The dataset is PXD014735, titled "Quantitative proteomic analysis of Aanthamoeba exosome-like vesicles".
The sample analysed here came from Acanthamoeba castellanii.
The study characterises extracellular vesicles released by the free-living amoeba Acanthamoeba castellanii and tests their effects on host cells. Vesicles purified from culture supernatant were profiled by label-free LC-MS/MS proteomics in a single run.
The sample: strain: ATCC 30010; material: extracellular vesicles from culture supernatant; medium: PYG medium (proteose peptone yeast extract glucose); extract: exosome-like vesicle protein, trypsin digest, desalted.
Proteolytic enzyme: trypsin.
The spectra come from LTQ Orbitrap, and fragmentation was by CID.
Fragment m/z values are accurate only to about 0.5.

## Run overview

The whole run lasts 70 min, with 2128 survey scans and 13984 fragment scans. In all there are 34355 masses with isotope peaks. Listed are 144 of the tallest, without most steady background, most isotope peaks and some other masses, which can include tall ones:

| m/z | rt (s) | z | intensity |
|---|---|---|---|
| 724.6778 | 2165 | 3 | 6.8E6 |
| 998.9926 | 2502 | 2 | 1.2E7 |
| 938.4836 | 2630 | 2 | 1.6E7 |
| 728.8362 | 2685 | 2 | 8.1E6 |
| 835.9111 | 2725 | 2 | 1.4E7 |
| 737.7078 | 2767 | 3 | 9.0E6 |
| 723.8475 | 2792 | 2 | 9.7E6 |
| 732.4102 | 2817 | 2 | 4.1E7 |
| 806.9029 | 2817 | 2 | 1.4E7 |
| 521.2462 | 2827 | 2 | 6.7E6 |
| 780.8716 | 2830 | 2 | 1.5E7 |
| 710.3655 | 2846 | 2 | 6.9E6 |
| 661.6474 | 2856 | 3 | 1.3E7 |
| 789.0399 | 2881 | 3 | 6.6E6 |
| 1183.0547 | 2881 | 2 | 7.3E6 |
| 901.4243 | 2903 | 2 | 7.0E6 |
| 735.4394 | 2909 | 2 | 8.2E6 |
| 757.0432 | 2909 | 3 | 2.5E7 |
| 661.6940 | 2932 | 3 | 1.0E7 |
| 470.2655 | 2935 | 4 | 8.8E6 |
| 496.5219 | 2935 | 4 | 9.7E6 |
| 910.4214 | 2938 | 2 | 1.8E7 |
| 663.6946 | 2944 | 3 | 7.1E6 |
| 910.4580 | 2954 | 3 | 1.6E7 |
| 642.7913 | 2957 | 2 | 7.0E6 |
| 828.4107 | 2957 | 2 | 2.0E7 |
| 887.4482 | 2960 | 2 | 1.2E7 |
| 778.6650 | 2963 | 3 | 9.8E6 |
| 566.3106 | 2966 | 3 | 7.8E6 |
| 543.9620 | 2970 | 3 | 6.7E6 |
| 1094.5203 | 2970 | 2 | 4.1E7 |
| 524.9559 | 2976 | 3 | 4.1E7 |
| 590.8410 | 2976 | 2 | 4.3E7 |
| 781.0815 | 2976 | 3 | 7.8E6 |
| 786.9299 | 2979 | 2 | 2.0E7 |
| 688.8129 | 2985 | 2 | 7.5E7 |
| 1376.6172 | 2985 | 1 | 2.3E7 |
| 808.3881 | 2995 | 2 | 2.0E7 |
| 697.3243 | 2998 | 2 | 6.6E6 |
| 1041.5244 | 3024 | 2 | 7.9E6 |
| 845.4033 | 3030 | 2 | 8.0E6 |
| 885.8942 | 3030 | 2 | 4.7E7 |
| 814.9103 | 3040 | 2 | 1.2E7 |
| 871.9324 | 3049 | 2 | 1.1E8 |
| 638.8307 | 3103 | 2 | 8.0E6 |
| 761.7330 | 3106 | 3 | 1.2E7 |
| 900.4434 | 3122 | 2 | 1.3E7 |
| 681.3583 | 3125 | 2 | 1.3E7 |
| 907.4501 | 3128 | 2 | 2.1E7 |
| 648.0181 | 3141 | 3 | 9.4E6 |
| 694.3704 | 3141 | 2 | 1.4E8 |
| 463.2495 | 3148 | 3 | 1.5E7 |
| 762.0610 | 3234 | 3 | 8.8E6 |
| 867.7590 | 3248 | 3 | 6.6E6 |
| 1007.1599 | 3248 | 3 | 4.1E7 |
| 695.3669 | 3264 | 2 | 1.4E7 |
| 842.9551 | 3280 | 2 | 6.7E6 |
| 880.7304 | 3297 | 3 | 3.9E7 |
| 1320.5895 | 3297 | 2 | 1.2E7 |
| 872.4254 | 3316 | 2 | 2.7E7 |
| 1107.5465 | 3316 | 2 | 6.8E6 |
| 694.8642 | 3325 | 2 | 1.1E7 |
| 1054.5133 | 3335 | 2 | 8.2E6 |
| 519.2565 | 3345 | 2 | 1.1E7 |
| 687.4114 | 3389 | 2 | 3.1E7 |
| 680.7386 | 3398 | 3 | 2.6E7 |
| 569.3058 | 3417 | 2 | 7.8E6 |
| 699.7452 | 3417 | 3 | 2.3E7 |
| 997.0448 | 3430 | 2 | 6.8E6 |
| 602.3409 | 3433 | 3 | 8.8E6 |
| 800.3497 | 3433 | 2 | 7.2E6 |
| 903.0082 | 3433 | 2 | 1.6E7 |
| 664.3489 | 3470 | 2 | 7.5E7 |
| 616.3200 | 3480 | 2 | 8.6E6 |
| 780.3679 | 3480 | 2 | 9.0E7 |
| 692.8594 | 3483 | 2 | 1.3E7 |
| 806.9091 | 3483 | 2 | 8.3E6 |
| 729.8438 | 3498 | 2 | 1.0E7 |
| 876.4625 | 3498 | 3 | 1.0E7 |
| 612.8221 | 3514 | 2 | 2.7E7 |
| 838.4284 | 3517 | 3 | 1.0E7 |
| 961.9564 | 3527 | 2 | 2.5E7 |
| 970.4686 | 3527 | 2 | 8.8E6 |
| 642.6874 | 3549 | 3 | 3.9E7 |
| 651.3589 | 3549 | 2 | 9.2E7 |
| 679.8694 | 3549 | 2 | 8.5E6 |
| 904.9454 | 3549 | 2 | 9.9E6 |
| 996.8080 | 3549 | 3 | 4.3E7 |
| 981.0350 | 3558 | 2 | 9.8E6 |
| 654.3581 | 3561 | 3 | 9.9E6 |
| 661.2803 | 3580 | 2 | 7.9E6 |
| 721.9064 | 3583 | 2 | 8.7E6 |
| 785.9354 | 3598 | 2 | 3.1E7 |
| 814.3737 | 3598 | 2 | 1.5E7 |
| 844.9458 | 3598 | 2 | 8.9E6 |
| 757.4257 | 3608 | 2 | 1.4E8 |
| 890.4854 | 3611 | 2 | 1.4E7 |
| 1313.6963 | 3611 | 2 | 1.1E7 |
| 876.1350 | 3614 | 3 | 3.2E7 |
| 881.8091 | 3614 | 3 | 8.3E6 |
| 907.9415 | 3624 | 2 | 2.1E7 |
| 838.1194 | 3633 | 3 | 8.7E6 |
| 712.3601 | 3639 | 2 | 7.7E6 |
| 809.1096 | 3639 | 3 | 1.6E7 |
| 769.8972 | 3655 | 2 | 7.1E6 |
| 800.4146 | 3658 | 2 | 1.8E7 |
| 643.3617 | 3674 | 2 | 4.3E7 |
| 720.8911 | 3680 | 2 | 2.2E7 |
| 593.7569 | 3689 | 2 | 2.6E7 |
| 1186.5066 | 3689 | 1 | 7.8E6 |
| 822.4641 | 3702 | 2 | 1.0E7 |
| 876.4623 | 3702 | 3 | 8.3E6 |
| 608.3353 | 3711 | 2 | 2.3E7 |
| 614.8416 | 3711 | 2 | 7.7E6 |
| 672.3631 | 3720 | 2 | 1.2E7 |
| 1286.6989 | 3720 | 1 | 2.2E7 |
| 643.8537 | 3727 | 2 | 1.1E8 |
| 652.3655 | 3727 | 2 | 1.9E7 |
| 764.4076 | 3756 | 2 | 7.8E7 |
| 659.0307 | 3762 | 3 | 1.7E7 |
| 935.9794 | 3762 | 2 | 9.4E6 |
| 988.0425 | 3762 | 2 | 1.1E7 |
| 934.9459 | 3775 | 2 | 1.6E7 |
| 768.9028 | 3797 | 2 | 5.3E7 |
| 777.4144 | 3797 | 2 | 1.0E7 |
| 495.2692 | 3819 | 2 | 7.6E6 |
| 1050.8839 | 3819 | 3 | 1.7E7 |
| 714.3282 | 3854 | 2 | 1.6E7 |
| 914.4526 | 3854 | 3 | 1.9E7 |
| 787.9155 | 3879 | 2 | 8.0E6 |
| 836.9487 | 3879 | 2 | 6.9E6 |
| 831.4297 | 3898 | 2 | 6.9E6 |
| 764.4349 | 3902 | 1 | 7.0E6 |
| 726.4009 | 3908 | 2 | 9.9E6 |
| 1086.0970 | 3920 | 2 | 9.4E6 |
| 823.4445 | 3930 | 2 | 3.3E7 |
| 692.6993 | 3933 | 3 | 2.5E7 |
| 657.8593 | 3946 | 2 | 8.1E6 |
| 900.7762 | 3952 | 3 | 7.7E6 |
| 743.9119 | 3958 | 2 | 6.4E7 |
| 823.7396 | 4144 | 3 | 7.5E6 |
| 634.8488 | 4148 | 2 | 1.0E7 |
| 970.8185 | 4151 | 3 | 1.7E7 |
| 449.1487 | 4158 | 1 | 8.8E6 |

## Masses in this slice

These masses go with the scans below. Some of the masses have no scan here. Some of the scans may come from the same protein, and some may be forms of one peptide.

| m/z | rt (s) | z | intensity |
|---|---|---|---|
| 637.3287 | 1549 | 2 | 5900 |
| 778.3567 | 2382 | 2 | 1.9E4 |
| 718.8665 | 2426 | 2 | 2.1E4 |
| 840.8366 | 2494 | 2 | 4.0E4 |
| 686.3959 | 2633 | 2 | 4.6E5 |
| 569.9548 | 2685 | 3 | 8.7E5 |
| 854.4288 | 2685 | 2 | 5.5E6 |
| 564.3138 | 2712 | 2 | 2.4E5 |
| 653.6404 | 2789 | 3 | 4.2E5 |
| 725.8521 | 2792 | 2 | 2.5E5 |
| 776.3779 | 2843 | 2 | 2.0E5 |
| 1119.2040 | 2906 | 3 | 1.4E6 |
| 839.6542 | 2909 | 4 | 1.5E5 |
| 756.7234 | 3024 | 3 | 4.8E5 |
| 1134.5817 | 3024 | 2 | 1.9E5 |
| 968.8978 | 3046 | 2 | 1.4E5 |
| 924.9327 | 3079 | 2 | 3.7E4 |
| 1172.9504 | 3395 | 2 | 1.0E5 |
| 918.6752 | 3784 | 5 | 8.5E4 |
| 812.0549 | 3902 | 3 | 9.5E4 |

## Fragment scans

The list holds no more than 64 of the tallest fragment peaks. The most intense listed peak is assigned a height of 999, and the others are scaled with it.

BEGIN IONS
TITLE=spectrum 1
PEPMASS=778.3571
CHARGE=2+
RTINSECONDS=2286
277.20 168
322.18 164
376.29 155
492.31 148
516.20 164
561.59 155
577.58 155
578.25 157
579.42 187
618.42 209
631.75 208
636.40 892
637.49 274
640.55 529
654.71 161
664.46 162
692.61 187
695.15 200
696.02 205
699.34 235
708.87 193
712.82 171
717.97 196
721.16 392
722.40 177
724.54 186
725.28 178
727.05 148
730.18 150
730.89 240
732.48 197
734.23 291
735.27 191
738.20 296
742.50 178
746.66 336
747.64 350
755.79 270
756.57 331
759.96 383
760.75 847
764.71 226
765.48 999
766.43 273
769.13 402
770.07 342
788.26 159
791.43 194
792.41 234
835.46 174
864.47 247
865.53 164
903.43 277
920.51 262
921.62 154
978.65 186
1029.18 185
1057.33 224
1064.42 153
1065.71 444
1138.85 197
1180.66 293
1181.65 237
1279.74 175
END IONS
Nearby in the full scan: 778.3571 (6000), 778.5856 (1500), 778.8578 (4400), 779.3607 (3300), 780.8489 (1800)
Assigned peaks: no assignments
Putative peptide: no confident match

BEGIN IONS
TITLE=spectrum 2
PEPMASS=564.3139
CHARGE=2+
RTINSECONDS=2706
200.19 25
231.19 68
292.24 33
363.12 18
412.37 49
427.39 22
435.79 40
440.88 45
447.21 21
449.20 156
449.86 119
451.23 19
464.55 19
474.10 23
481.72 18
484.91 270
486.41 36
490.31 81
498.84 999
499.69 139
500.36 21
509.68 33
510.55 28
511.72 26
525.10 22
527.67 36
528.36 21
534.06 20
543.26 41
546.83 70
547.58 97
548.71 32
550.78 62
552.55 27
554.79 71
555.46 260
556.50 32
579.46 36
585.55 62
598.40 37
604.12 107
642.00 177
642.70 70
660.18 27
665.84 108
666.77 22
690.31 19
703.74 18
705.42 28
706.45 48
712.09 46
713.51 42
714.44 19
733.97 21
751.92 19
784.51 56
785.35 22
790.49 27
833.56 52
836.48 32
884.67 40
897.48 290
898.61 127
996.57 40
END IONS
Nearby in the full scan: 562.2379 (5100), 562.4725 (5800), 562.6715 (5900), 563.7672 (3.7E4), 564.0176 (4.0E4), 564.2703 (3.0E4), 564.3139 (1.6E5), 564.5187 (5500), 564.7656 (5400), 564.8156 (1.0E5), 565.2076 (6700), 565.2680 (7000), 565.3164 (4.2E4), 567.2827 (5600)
Assigned peaks: 498.84: b10(2+), 897.48: b9, 555.46: precursor-18(2+), 449.20: b9(2+), 898.61: b9 M+1, 231.19: y2, 784.51: b8, 713.51: b7, 996.57: b10, 292.24: b2, 836.48: y9, 785.35: b8 M+1, 714.44: b7 M+1
Putative peptide: YQGHVGAALVL
Conf.: high
Lower-ranked matches: none found

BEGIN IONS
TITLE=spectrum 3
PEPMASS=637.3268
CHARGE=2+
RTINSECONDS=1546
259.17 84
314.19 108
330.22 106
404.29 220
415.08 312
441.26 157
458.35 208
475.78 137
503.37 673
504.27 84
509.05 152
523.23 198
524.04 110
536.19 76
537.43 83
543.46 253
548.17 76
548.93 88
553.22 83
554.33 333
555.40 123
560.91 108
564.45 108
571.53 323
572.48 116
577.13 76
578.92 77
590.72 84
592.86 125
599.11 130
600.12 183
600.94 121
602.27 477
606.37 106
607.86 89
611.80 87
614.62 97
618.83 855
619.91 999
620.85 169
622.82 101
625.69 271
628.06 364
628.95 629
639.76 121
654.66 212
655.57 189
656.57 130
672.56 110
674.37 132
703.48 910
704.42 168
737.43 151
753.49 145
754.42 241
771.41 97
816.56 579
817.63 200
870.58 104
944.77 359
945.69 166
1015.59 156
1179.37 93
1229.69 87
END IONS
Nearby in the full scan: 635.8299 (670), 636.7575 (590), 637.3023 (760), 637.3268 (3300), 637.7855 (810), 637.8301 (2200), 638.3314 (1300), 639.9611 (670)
Assigned peaks: 703.48: y6, 503.37: y4, 816.56: y7, 602.27: y5, 628.06: precursor-18(2+), 944.77: y8, 554.33: b6-17, 571.53: b6, 754.42: b8-17, 404.29: y3, 458.35: b5, 817.63: y7 M+1, 704.42: y6 M+1, 945.69: y8 M+1, 441.26: b5-17, 1015.59: y9, 753.49: b8-18, 555.40: b6-17 M+1, 572.48: b6 M+1, 672.56: b7, 330.22: b4, 870.58: b9, 771.41: b8, 259.17: b3, 504.27: y4 M+1
Putative peptide: SGNAQITVVNDR
Conf.: high
Lower-ranked matches: none found

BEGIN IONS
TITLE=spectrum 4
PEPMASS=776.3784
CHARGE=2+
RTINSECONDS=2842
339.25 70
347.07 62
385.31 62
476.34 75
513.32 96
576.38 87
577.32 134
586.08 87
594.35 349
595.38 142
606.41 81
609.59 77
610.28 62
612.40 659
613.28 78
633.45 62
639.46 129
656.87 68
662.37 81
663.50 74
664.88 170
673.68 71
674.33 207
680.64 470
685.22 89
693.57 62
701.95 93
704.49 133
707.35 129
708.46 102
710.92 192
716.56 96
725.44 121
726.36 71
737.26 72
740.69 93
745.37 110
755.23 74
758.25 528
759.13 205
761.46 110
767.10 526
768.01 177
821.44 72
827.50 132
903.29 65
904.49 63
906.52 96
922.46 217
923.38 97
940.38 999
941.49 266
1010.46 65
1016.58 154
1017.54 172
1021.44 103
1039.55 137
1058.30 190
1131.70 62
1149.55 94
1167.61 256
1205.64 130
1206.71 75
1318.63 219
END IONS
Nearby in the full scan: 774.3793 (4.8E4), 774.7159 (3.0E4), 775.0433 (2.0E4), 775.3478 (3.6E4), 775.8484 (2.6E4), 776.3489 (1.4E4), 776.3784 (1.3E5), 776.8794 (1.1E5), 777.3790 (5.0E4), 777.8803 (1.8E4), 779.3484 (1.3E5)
Assigned peaks: 940.38: y8, 612.40: b6, 767.10: precursor-18(2+), 594.35: b6-18, 941.49: y8 M+1, 1167.61: y10, 1318.63: b12, 922.46: y8-18, 1039.55: y9, 827.50: b8, 1205.64: b11, 707.35: y6-18, 725.44: y6, 923.38: y8-18 M+1, 513.32: b5, 1149.55: y10-18, 613.28: b6 M+1, 1206.71: b11 M+1, 476.34: y4-18, 726.36: y6 M+1, 385.31: b4
Putative peptide: SSPIQVSQC(cam)AFLNT
Conf.: high
Lower-ranked matches: none found

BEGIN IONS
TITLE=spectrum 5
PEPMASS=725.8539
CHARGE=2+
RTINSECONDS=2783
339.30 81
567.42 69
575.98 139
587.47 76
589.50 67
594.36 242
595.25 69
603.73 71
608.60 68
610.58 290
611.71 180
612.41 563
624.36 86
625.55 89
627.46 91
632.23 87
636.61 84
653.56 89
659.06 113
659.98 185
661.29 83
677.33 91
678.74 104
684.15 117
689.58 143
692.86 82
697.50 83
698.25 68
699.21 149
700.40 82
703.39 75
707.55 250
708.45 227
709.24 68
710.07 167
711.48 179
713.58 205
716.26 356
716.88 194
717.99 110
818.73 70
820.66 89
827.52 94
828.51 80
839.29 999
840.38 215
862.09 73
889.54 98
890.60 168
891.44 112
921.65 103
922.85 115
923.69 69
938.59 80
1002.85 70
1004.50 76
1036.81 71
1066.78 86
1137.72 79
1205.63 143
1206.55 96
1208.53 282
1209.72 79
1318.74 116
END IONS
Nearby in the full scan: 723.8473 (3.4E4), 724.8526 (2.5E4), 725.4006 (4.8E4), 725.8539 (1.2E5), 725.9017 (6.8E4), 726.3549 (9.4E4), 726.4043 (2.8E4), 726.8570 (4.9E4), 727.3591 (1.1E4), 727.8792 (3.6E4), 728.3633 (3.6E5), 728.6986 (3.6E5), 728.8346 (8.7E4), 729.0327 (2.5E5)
Relative to scan 4, this peptide measures about 101.05 Da lighter. Shared peaks include that scan's b6, b8, b11 and b12. Shifted by that mass: scan 4's y6 to 624.36 (y5 here), y8 to 839.29 (y7 here), y9 to 938.59 (y8 here).
Assigned peaks: 839.29: y7, 612.41: b6, 594.36: b6-18, 840.38: y7 M+1, 716.88: precursor-18(2+), 1205.63: b11, 1318.74: b12, 1206.55: b11 M+1, 827.52: b8, 624.36: y5, 938.59: y8, 595.25: b6-18 M+1
Putative peptide: SSPIQVSQC(cam)AFLN
Conf.: high
Lower-ranked matches: none found

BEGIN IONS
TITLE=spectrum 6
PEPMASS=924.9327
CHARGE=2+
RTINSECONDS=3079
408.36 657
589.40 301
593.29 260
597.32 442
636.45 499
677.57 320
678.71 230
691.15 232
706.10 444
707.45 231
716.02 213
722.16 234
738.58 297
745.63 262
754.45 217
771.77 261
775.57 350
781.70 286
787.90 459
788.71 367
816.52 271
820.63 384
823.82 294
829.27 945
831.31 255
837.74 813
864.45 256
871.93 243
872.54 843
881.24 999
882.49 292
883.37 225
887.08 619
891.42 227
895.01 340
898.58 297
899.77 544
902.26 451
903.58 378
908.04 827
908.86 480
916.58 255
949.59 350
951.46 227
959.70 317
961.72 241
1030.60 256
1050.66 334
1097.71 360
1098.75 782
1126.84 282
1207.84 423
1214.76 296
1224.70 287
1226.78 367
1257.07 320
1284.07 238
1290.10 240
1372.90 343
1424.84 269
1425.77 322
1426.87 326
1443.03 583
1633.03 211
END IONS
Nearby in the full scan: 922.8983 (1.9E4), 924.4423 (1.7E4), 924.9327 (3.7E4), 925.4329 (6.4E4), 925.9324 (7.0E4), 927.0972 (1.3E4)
Assigned peaks: 408.36: y3, 820.63: y7, 949.59: y8, 1214.76: b11, 882.49: b8-18, 1224.70: y10, 1424.84: b13-17
Putative peptide: AFGSDFQFENANINFK
Conf.: medium
Lower-ranked matches: none found

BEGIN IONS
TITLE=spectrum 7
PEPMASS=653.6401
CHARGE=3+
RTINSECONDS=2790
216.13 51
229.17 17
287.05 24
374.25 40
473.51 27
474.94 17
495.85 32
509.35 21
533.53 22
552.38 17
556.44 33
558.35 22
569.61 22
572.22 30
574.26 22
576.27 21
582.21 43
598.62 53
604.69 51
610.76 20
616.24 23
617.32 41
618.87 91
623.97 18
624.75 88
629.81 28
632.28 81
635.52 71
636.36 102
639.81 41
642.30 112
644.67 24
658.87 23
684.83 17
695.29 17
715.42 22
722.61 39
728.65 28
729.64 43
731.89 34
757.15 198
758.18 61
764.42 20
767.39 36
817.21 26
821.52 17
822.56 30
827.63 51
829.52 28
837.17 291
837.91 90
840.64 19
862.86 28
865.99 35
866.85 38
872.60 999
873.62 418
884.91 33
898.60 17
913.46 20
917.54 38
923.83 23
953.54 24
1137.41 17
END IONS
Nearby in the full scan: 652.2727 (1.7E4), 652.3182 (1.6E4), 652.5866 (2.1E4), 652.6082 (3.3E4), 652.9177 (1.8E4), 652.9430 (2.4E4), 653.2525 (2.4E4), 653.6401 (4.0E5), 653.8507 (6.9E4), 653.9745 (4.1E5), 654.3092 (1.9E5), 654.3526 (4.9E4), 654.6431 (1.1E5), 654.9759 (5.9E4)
Assigned peaks: 872.60: y16(2+), 837.17: y15(2+), 757.15: y14(2+), 618.87: y17-18(3+), 624.75: y17(3+), 635.52: y11(2+), 216.13: b2, 767.39: y6-17, 556.44: y4, 728.65: y13(2+), 287.05: b3, 574.26: b6-17
Putative peptide: SQAC(cam)GSVADGELEVMLHR
Conf.: fairly high
Lower-ranked matches: none found

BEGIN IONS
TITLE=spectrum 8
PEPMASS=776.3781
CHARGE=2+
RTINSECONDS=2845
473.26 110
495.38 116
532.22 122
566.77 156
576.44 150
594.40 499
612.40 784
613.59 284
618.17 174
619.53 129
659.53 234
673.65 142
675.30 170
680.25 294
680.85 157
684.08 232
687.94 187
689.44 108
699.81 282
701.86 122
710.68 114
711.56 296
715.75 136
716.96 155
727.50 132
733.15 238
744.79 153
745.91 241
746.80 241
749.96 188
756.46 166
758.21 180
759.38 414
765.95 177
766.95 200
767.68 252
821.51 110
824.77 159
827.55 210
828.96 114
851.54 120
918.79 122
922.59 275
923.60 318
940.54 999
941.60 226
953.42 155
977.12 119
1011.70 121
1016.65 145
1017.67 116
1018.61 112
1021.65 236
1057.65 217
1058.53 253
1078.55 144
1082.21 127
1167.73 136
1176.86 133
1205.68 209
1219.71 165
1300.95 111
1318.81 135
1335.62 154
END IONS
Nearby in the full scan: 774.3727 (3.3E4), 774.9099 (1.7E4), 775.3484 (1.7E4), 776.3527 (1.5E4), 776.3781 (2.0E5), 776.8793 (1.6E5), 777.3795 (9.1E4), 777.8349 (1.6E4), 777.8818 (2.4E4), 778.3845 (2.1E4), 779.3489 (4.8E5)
Same precursor as scan 4 and at about the same time. Recurring here: scan 4's b6, b8, b11, b12, y8 and y10.
Assigned peaks: 940.54: y8, 612.40: b6, 594.40: b6-18, 613.59: b6 M+1, 1058.53: b10, 767.68: precursor-18(2+), 941.60: y8 M+1, 827.55: b8, 1205.68: b11, 1167.73: y10, 1318.81: b12, 495.38: b5-18
Putative peptide: SSPIQVSQC(cam)AFLNT
Conf.: high
Lower-ranked matches: none found

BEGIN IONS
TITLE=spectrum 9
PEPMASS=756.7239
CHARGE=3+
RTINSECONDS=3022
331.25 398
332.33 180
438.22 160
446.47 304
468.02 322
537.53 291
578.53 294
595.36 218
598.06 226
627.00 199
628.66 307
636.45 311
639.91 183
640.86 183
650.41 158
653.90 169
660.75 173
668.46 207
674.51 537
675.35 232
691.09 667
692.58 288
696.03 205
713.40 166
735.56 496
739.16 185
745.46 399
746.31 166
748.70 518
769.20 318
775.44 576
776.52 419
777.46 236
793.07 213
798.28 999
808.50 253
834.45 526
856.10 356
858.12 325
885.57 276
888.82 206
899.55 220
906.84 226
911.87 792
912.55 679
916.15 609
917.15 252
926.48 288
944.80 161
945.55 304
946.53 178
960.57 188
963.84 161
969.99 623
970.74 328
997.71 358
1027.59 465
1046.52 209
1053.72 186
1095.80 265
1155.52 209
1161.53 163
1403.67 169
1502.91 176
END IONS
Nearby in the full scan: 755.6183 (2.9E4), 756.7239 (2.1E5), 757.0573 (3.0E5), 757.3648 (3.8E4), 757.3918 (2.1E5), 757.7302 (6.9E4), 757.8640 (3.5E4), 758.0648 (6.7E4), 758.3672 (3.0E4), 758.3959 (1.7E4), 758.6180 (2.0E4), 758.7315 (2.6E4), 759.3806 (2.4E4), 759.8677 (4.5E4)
Assigned peaks: 798.28: b17(2+), 911.87: b19(2+), 691.09: b15(2+), 916.15: y18(2+), 775.44: y7, 674.51: y6, 331.25: y3, 636.45: b7, 945.55: y9, 446.47: y4, 578.53: y11-18(2+), 537.53: b6, 675.35: y6 M+1, 598.06: b13(2+), 696.03: y13(2+), 960.57: b20-18(2+), 946.53: y9 M+1, 438.22: b5
Putative peptide: APVGIVVGNAGC(cam)VEGLTDLDPSK
Conf.: high
Lower-ranked matches: none found

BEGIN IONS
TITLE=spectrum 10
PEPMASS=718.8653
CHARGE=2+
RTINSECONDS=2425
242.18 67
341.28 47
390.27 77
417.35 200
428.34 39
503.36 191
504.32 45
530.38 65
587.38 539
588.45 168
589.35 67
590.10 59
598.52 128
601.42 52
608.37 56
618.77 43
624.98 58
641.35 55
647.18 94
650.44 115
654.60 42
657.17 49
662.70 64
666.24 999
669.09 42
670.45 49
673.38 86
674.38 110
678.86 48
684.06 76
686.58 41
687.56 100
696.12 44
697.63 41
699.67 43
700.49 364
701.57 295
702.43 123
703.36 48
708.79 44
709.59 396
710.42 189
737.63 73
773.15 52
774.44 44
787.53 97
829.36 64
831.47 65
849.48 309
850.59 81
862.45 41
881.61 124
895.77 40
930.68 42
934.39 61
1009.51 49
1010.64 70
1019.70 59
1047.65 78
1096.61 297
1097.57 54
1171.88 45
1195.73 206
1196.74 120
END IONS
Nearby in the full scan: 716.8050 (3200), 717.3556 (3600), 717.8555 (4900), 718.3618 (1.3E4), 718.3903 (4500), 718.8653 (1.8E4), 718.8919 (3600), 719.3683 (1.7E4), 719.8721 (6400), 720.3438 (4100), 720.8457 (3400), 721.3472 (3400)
Assigned peaks: 709.59: precursor-18(2+), 1096.61: y9, 1195.73: y10, 503.36: y4, 598.52: y10(2+), 881.61: y7, 1196.74: y10 M+1, 650.44: y5, 787.53: b7, 1047.65: b9, 390.27: y3, 242.18: b2, 1097.57: y9 M+1, 1009.51: y8, 341.28: b3, 504.32: y4 M+1, 428.34: b4
Putative peptide: IQVSQC(cam)AFLNTR
Conf.: fairly high
Lower-ranked matches: none found

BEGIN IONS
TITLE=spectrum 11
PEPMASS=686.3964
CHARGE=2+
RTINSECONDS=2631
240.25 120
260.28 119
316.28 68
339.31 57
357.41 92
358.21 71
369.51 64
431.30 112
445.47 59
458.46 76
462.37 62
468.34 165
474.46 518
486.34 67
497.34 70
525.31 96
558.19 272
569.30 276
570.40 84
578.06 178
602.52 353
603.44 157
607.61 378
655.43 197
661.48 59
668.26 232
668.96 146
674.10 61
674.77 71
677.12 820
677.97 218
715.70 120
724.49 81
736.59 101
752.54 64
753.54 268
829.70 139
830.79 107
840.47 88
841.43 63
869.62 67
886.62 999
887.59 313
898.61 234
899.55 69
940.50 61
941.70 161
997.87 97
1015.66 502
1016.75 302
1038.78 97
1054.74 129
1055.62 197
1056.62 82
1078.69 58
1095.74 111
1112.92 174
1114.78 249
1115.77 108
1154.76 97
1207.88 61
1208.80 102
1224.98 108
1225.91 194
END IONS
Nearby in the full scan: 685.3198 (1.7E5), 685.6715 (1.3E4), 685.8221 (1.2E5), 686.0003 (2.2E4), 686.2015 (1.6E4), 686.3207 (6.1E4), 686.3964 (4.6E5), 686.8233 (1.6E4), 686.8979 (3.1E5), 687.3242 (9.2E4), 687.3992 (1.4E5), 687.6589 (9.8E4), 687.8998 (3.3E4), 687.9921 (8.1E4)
Assigned peaks: 886.62: y8, 677.12: precursor-18(2+), 474.46: y4, 1015.66: y9, 607.61: y11(2+), 602.52: y5, 887.59: y8 M+1, 1016.75: y9 M+1, 558.19: y10(2+), 753.54: b8-17, 1114.78: y10, 898.61: b9, 1225.91: b12, 468.34: b5-18, 603.44: y5 M+1, 829.70: y7, 240.25: b3-18, 715.70: y6, 260.28: y2, 1095.74: b11-17, 1115.77: y10 M+1, 1208.80: b12-17, 525.31: b6-18, 357.41: b4, 458.46: a5, 899.55: b9 M+1, 486.34: b5, 869.62: y8-17, 752.54: b8-18, 1207.88: b12-18, 339.31: b4-18
Putative peptide: GTVVEGNLQTIIK
Conf.: high
Lower-ranked matches: none found

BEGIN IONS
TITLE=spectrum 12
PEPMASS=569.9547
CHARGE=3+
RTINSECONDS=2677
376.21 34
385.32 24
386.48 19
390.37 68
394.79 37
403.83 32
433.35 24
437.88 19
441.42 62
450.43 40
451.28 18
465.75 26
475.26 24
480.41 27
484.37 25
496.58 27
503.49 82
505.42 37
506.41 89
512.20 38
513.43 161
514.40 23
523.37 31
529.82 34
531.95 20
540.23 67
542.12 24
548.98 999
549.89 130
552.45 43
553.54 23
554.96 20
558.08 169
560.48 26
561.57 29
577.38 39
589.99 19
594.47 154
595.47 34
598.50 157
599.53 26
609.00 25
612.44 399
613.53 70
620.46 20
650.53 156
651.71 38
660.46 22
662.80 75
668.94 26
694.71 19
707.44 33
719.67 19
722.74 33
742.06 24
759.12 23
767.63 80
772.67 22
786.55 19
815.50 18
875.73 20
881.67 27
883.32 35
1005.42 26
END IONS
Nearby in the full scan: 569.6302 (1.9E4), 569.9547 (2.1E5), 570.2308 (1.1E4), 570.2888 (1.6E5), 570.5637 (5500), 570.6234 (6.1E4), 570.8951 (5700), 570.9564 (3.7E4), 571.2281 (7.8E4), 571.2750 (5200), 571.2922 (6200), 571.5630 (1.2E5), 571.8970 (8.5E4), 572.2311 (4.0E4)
Relative to scan 4, the neutral mass is about 156.10 Da heavier. Shared peaks include that scan's b4, b5 and b6.
Assigned peaks: 548.98: y9(2+), 612.44: b6, 513.43: b5, 598.50: y10(2+), 650.53: y5, 594.47: b6-18 or b11-18(2+), 503.49: y4, 613.53: b6 M+1, 390.37: y3, 441.42: y7(2+), 651.71: y5 M+1, 505.42: y8(2+), 385.32: b4, 514.40: b5 M+1
Putative peptide: SSPIQVSQC(cam)AFLNTR
Conf.: high
Lower-ranked matches: none found

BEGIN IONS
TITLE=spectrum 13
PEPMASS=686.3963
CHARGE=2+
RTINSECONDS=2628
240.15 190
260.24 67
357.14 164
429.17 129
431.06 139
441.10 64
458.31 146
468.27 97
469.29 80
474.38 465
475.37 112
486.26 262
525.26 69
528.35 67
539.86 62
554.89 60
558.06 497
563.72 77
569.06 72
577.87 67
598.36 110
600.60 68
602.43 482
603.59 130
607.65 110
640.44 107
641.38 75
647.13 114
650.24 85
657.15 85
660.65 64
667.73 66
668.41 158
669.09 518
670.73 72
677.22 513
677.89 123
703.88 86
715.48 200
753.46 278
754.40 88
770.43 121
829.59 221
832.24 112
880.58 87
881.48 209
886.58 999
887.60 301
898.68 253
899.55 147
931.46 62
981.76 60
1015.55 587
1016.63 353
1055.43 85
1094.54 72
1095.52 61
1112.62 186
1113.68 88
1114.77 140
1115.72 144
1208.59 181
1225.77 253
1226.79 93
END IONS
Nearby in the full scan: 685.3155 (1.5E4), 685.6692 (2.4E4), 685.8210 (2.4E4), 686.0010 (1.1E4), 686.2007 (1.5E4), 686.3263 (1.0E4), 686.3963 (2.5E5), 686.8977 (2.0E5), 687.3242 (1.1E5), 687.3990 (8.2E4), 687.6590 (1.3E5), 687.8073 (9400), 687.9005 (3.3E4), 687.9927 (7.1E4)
The same precursor as scan 11 and at about the same time. Shared peaks include scan 11's y5, y6, y7, y8, y9, y10, y10(2+) and y11(2+).
Assigned peaks: 886.58: y8, 1015.55: y9, 677.22: precursor-18(2+), 558.06: y10(2+), 602.43: y5, 474.38: y4, 1016.63: y9 M+1, 887.60: y8 M+1, 753.46: b8-17, 486.26: b5, 1225.77: b12, 829.59: y7, 881.48: b9-17, 715.48: y6, 240.15: b3-18, 1112.62: b11, 357.14: b4, 458.31: a5, 1114.77: y10, 603.59: y5 M+1, 770.43: b8, 475.37: y4 M+1, 607.65: y11(2+), 468.27: b5-18, 1226.79: b12 M+1, 1113.68: b11 M+1, 754.40: b8-17 M+1, 880.58: b9-18, 1094.54: b11-18, 525.26: b6-18, 260.24: y2
Putative peptide: GTVVEGNLQTIIK
Conf.: high
Lower-ranked matches: none found

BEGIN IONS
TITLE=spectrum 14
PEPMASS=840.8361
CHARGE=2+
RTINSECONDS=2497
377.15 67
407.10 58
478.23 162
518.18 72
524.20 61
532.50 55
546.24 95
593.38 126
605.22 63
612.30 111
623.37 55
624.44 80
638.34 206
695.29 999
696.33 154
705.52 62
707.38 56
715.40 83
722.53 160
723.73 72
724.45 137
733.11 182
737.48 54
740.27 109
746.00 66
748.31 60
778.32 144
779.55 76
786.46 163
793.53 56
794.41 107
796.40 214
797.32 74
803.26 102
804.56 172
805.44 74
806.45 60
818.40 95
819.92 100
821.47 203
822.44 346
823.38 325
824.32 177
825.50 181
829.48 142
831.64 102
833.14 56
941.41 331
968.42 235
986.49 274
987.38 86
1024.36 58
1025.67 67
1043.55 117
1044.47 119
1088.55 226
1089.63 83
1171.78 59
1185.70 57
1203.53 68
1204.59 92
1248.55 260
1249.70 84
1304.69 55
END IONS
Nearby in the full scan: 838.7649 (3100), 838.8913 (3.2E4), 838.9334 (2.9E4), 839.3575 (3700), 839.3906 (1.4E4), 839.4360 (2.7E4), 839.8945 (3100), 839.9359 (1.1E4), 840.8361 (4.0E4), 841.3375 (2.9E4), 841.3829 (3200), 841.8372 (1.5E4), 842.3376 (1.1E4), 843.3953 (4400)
Assigned peaks: 695.29: y6, 941.41: y8, 986.49: b8, 1248.55: y10, 968.42: b8-18, 1088.55: y9, 638.34: y5, 821.47: b7-18, 733.11: y12(2+), 478.23: y4, 696.33: y6 M+1, 593.38: b5, 1043.55: b9, 740.27: b6, 987.38: b8 M+1, 1249.70: y10 M+1, 1089.63: y9 M+1, 1203.53: b10, 377.15: y3, 1304.69: b11
Putative peptide: DTSEC(cam)FVFGC(cam)TSDR
Conf.: high
Lower-ranked matches: none found

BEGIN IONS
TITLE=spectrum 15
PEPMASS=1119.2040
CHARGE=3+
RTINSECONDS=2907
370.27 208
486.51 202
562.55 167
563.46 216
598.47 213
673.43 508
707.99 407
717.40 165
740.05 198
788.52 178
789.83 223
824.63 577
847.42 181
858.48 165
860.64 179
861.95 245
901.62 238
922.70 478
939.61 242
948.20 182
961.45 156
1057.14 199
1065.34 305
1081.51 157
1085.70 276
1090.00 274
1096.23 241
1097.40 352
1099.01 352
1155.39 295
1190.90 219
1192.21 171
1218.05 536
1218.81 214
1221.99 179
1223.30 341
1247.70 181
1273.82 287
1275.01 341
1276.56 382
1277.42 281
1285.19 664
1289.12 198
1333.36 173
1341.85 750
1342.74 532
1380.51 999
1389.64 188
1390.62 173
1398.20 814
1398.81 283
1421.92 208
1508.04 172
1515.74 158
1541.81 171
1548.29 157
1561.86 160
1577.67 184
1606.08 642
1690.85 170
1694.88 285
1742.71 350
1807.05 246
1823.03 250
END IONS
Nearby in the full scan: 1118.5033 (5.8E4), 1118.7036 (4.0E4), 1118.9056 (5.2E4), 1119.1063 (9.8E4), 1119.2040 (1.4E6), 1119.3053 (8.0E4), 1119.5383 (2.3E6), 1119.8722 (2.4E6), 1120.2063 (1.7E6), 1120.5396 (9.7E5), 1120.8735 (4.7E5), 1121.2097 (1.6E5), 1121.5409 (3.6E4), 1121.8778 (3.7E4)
Assigned peaks: 1218.05: y23(2+), 922.70: b8, 1155.39: b21(2+), 1085.70: b9, 1823.03: y18, 789.83: y15(2+), 598.47: b5, 370.27: y3-18, 1577.67: y15, 788.52: y7, 562.55: y5, 1515.74: b13-18, 1081.51: y30(3+)
Putative peptide: IHYIAPNIYC(cam)C(cam)GAGTSADTENSTALISSQLK
Conf.: fairly high
Lower-ranked matches: none found

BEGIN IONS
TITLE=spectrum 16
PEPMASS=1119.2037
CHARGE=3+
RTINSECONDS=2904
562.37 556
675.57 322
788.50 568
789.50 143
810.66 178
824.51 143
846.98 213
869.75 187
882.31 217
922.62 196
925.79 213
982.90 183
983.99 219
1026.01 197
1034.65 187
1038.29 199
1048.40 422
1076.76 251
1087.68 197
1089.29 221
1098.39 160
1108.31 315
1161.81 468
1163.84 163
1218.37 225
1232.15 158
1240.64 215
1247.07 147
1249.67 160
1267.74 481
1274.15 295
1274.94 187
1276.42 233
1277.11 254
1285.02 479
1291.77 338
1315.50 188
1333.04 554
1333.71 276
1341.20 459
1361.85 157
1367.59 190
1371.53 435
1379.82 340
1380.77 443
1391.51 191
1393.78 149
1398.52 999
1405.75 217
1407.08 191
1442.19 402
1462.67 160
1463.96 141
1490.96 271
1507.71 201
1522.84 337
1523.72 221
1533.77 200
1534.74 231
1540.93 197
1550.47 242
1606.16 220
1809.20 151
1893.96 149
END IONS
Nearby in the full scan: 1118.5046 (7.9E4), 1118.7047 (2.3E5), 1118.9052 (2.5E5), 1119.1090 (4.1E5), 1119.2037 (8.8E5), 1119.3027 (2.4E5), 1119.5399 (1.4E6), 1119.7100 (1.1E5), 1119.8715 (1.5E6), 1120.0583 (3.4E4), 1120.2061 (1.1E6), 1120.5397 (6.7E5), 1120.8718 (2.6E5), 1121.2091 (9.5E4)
Same precursor as scan 15 and at about the same time. Shared peaks include that scan's b8, y5 and y7.
Assigned peaks: 788.50: y7, 562.37: y5, 1285.02: b24(2+), 1161.81: y11, 1341.20: b25(2+), 1379.82: y26(2+), 675.57: y6, 1274.15: y24(2+), 1534.74: b13 M+1, 1089.29: b20-18(2+), 1405.75: b11, 925.79: b17(2+), 1533.77: b13, 922.62: b8, 982.90: b18(2+), 1462.67: b12, 1098.39: b20(2+), 1893.96: y19
Putative peptide: IHYIAPNIYC(cam)C(cam)GAGTSADTENSTALISSQLK
Conf.: fairly high
Lower-ranked matches: none found

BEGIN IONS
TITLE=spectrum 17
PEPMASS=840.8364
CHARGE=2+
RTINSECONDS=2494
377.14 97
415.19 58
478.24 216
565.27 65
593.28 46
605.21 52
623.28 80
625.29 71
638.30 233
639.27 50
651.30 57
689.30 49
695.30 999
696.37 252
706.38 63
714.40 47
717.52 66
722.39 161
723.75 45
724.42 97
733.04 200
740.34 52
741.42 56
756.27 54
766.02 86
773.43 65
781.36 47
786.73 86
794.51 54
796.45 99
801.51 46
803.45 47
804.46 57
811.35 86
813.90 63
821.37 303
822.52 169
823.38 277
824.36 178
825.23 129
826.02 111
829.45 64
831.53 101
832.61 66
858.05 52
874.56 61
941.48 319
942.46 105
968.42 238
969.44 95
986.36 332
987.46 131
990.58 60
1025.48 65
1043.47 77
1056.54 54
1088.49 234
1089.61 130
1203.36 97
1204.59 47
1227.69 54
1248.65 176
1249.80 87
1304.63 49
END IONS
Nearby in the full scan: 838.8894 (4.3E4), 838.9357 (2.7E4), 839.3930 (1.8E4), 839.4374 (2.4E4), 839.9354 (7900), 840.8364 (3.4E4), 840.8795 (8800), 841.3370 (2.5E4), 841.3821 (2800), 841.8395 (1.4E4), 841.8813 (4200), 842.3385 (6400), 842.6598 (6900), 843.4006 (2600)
The same precursor as scan 14 and at about the same time. Shared peaks include that scan's y3, y4, y5, y6, y8, y9, y10 and y12(2+).
Assigned peaks: 695.30: y6, 986.36: b8, 941.48: y8, 821.37: b7-18, 696.37: y6 M+1, 968.42: b8-18, 1088.49: y9, 638.30: y5, 478.24: y4, 733.04: y12(2+), 1248.65: y10, 822.52: b7-18 M+1, 722.39: b6-18, 987.46: b8 M+1, 1089.61: y9 M+1, 942.46: y8 M+1, 377.14: y3, 1203.36: b10, 969.44: b8-18 M+1, 1249.80: y10 M+1, 811.35: a7, 1043.47: b9, 565.27: a5, 1025.48: b9-18, 415.19: b4-18, 740.34: b6, 639.27: y5 M+1, 1304.63: b11, 689.30: y11(2+), 593.28: b5
Putative peptide: DTSEC(cam)FVFGC(cam)TSDR
Conf.: high
Lower-ranked matches: none found

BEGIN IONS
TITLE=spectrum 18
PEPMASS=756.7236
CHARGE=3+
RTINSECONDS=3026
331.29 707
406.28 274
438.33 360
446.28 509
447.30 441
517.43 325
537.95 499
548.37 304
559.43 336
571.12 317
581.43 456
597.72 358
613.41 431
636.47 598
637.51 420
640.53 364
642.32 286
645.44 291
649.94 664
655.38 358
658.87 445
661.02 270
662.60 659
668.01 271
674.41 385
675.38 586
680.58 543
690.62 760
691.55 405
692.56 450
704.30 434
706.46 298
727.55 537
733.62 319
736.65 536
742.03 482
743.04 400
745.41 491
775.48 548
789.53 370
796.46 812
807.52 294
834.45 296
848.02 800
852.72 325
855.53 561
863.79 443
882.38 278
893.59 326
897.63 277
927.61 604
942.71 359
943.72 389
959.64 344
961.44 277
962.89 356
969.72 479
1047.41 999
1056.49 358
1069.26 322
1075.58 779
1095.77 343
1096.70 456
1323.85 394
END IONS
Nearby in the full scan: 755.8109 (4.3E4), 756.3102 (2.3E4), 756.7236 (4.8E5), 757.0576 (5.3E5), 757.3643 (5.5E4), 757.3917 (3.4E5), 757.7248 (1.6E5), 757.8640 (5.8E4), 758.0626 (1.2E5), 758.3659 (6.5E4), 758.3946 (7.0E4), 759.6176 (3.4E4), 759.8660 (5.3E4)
The same precursor as scan 9 and at about the same time. Recurring here: that scan's b5, b7, y3, y4, y6 and y7.
Assigned peaks: 331.29: y3, 662.60: b14(2+), 636.47: b7, 855.53: b18(2+), 775.48: y7, 446.28: y4, 969.72: b20(2+), 1323.85: b14, 674.41: y6, 438.33: b5, 1095.77: b12, 559.43: y5, 548.37: b12(2+), 807.52: b9
Putative peptide: APVGIVVGNAGC(cam)VEGLTDLDPSK
Conf.: high
Lower-ranked matches: none found

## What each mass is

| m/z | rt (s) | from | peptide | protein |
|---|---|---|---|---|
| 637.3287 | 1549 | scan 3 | SGNAQITVVNDR | Alpha-mannosidase (L8GX61) |
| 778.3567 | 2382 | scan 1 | unknown | - |
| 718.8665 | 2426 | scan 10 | IQVSQC(cam)AFLNTR | Acetylcholinesterase (L8GV58) |
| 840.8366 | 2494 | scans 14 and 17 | DTSEC(cam)FVFGC(cam)TSDR | Chondroitinase B (L8GY35) |
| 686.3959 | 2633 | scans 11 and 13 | GTVVEGNLQTIIK | Chondroitinase B (L8GY35) |
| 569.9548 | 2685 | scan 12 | SSPIQVSQC(cam)AFLNTR | Acetylcholinesterase (L8GV58) |
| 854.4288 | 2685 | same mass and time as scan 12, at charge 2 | SSPIQVSQC(cam)AFLNTR | Acetylcholinesterase (L8GV58) |
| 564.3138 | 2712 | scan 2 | YQGHVGAALVL | proteasome endopeptidase complex (L8GTC2) |
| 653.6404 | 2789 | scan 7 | SQAC(cam)GSVADGELEVMLHR | Alpha-mannosidase (L8GX61) |
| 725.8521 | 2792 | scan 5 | SSPIQVSQC(cam)AFLN | Acetylcholinesterase (L8GV58) |
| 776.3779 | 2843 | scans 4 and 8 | SSPIQVSQC(cam)AFLNT | Acetylcholinesterase (L8GV58) |
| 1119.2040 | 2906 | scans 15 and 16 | IHYIAPNIYC(cam)C(cam)GAGTSADTENSTALISSQLK | proteasome endopeptidase complex (L8GTC2) |
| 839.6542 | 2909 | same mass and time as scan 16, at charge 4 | IHYIAPNIYC(cam)C(cam)GAGTSADTENSTALISSQLK | proteasome endopeptidase complex (L8GTC2) |
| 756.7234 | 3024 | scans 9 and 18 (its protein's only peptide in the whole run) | APVGIVVGNAGC(cam)VEGLTDLDPSK | Purple acid phosphatase (L8GNJ7) (rests on one peptide) |
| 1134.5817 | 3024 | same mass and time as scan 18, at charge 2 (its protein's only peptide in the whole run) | APVGIVVGNAGC(cam)VEGLTDLDPSK | Purple acid phosphatase (L8GNJ7) (rests on one peptide) |
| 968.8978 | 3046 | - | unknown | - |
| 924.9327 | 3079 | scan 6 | AFGSDFQFENANINFK (uncertain) | Alpha-mannosidase (L8GX61), if the peptide is right |
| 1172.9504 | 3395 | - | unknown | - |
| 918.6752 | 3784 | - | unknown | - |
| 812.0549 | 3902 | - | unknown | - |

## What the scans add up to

- Scans 2, 15 and 16: 2 peptides of proteasome endopeptidase complex (ACA1_177560, L8GTC2). These scans cover residues 82-112 and 138-148 of its 292 residues.
- Scans 3 and 7: 2 peptides of Alpha-mannosidase (ACA1_057940, L8GX61). These scans cover residues 772-801 of its 995 residues. Scan 6 may belong here too.
- Scans 4, 5, 8, 10 and 12: 4 peptides of Acetylcholinesterase (ACA1_003110, L8GV58). These scans cover residues 236-250 of its 251 residues.
- Scans 11, 13, 14 and 17: 2 peptides of Chondroitinase B (ACA1_062050, L8GY35). These scans cover residues 73-85 and 166-179 of its 474 residues.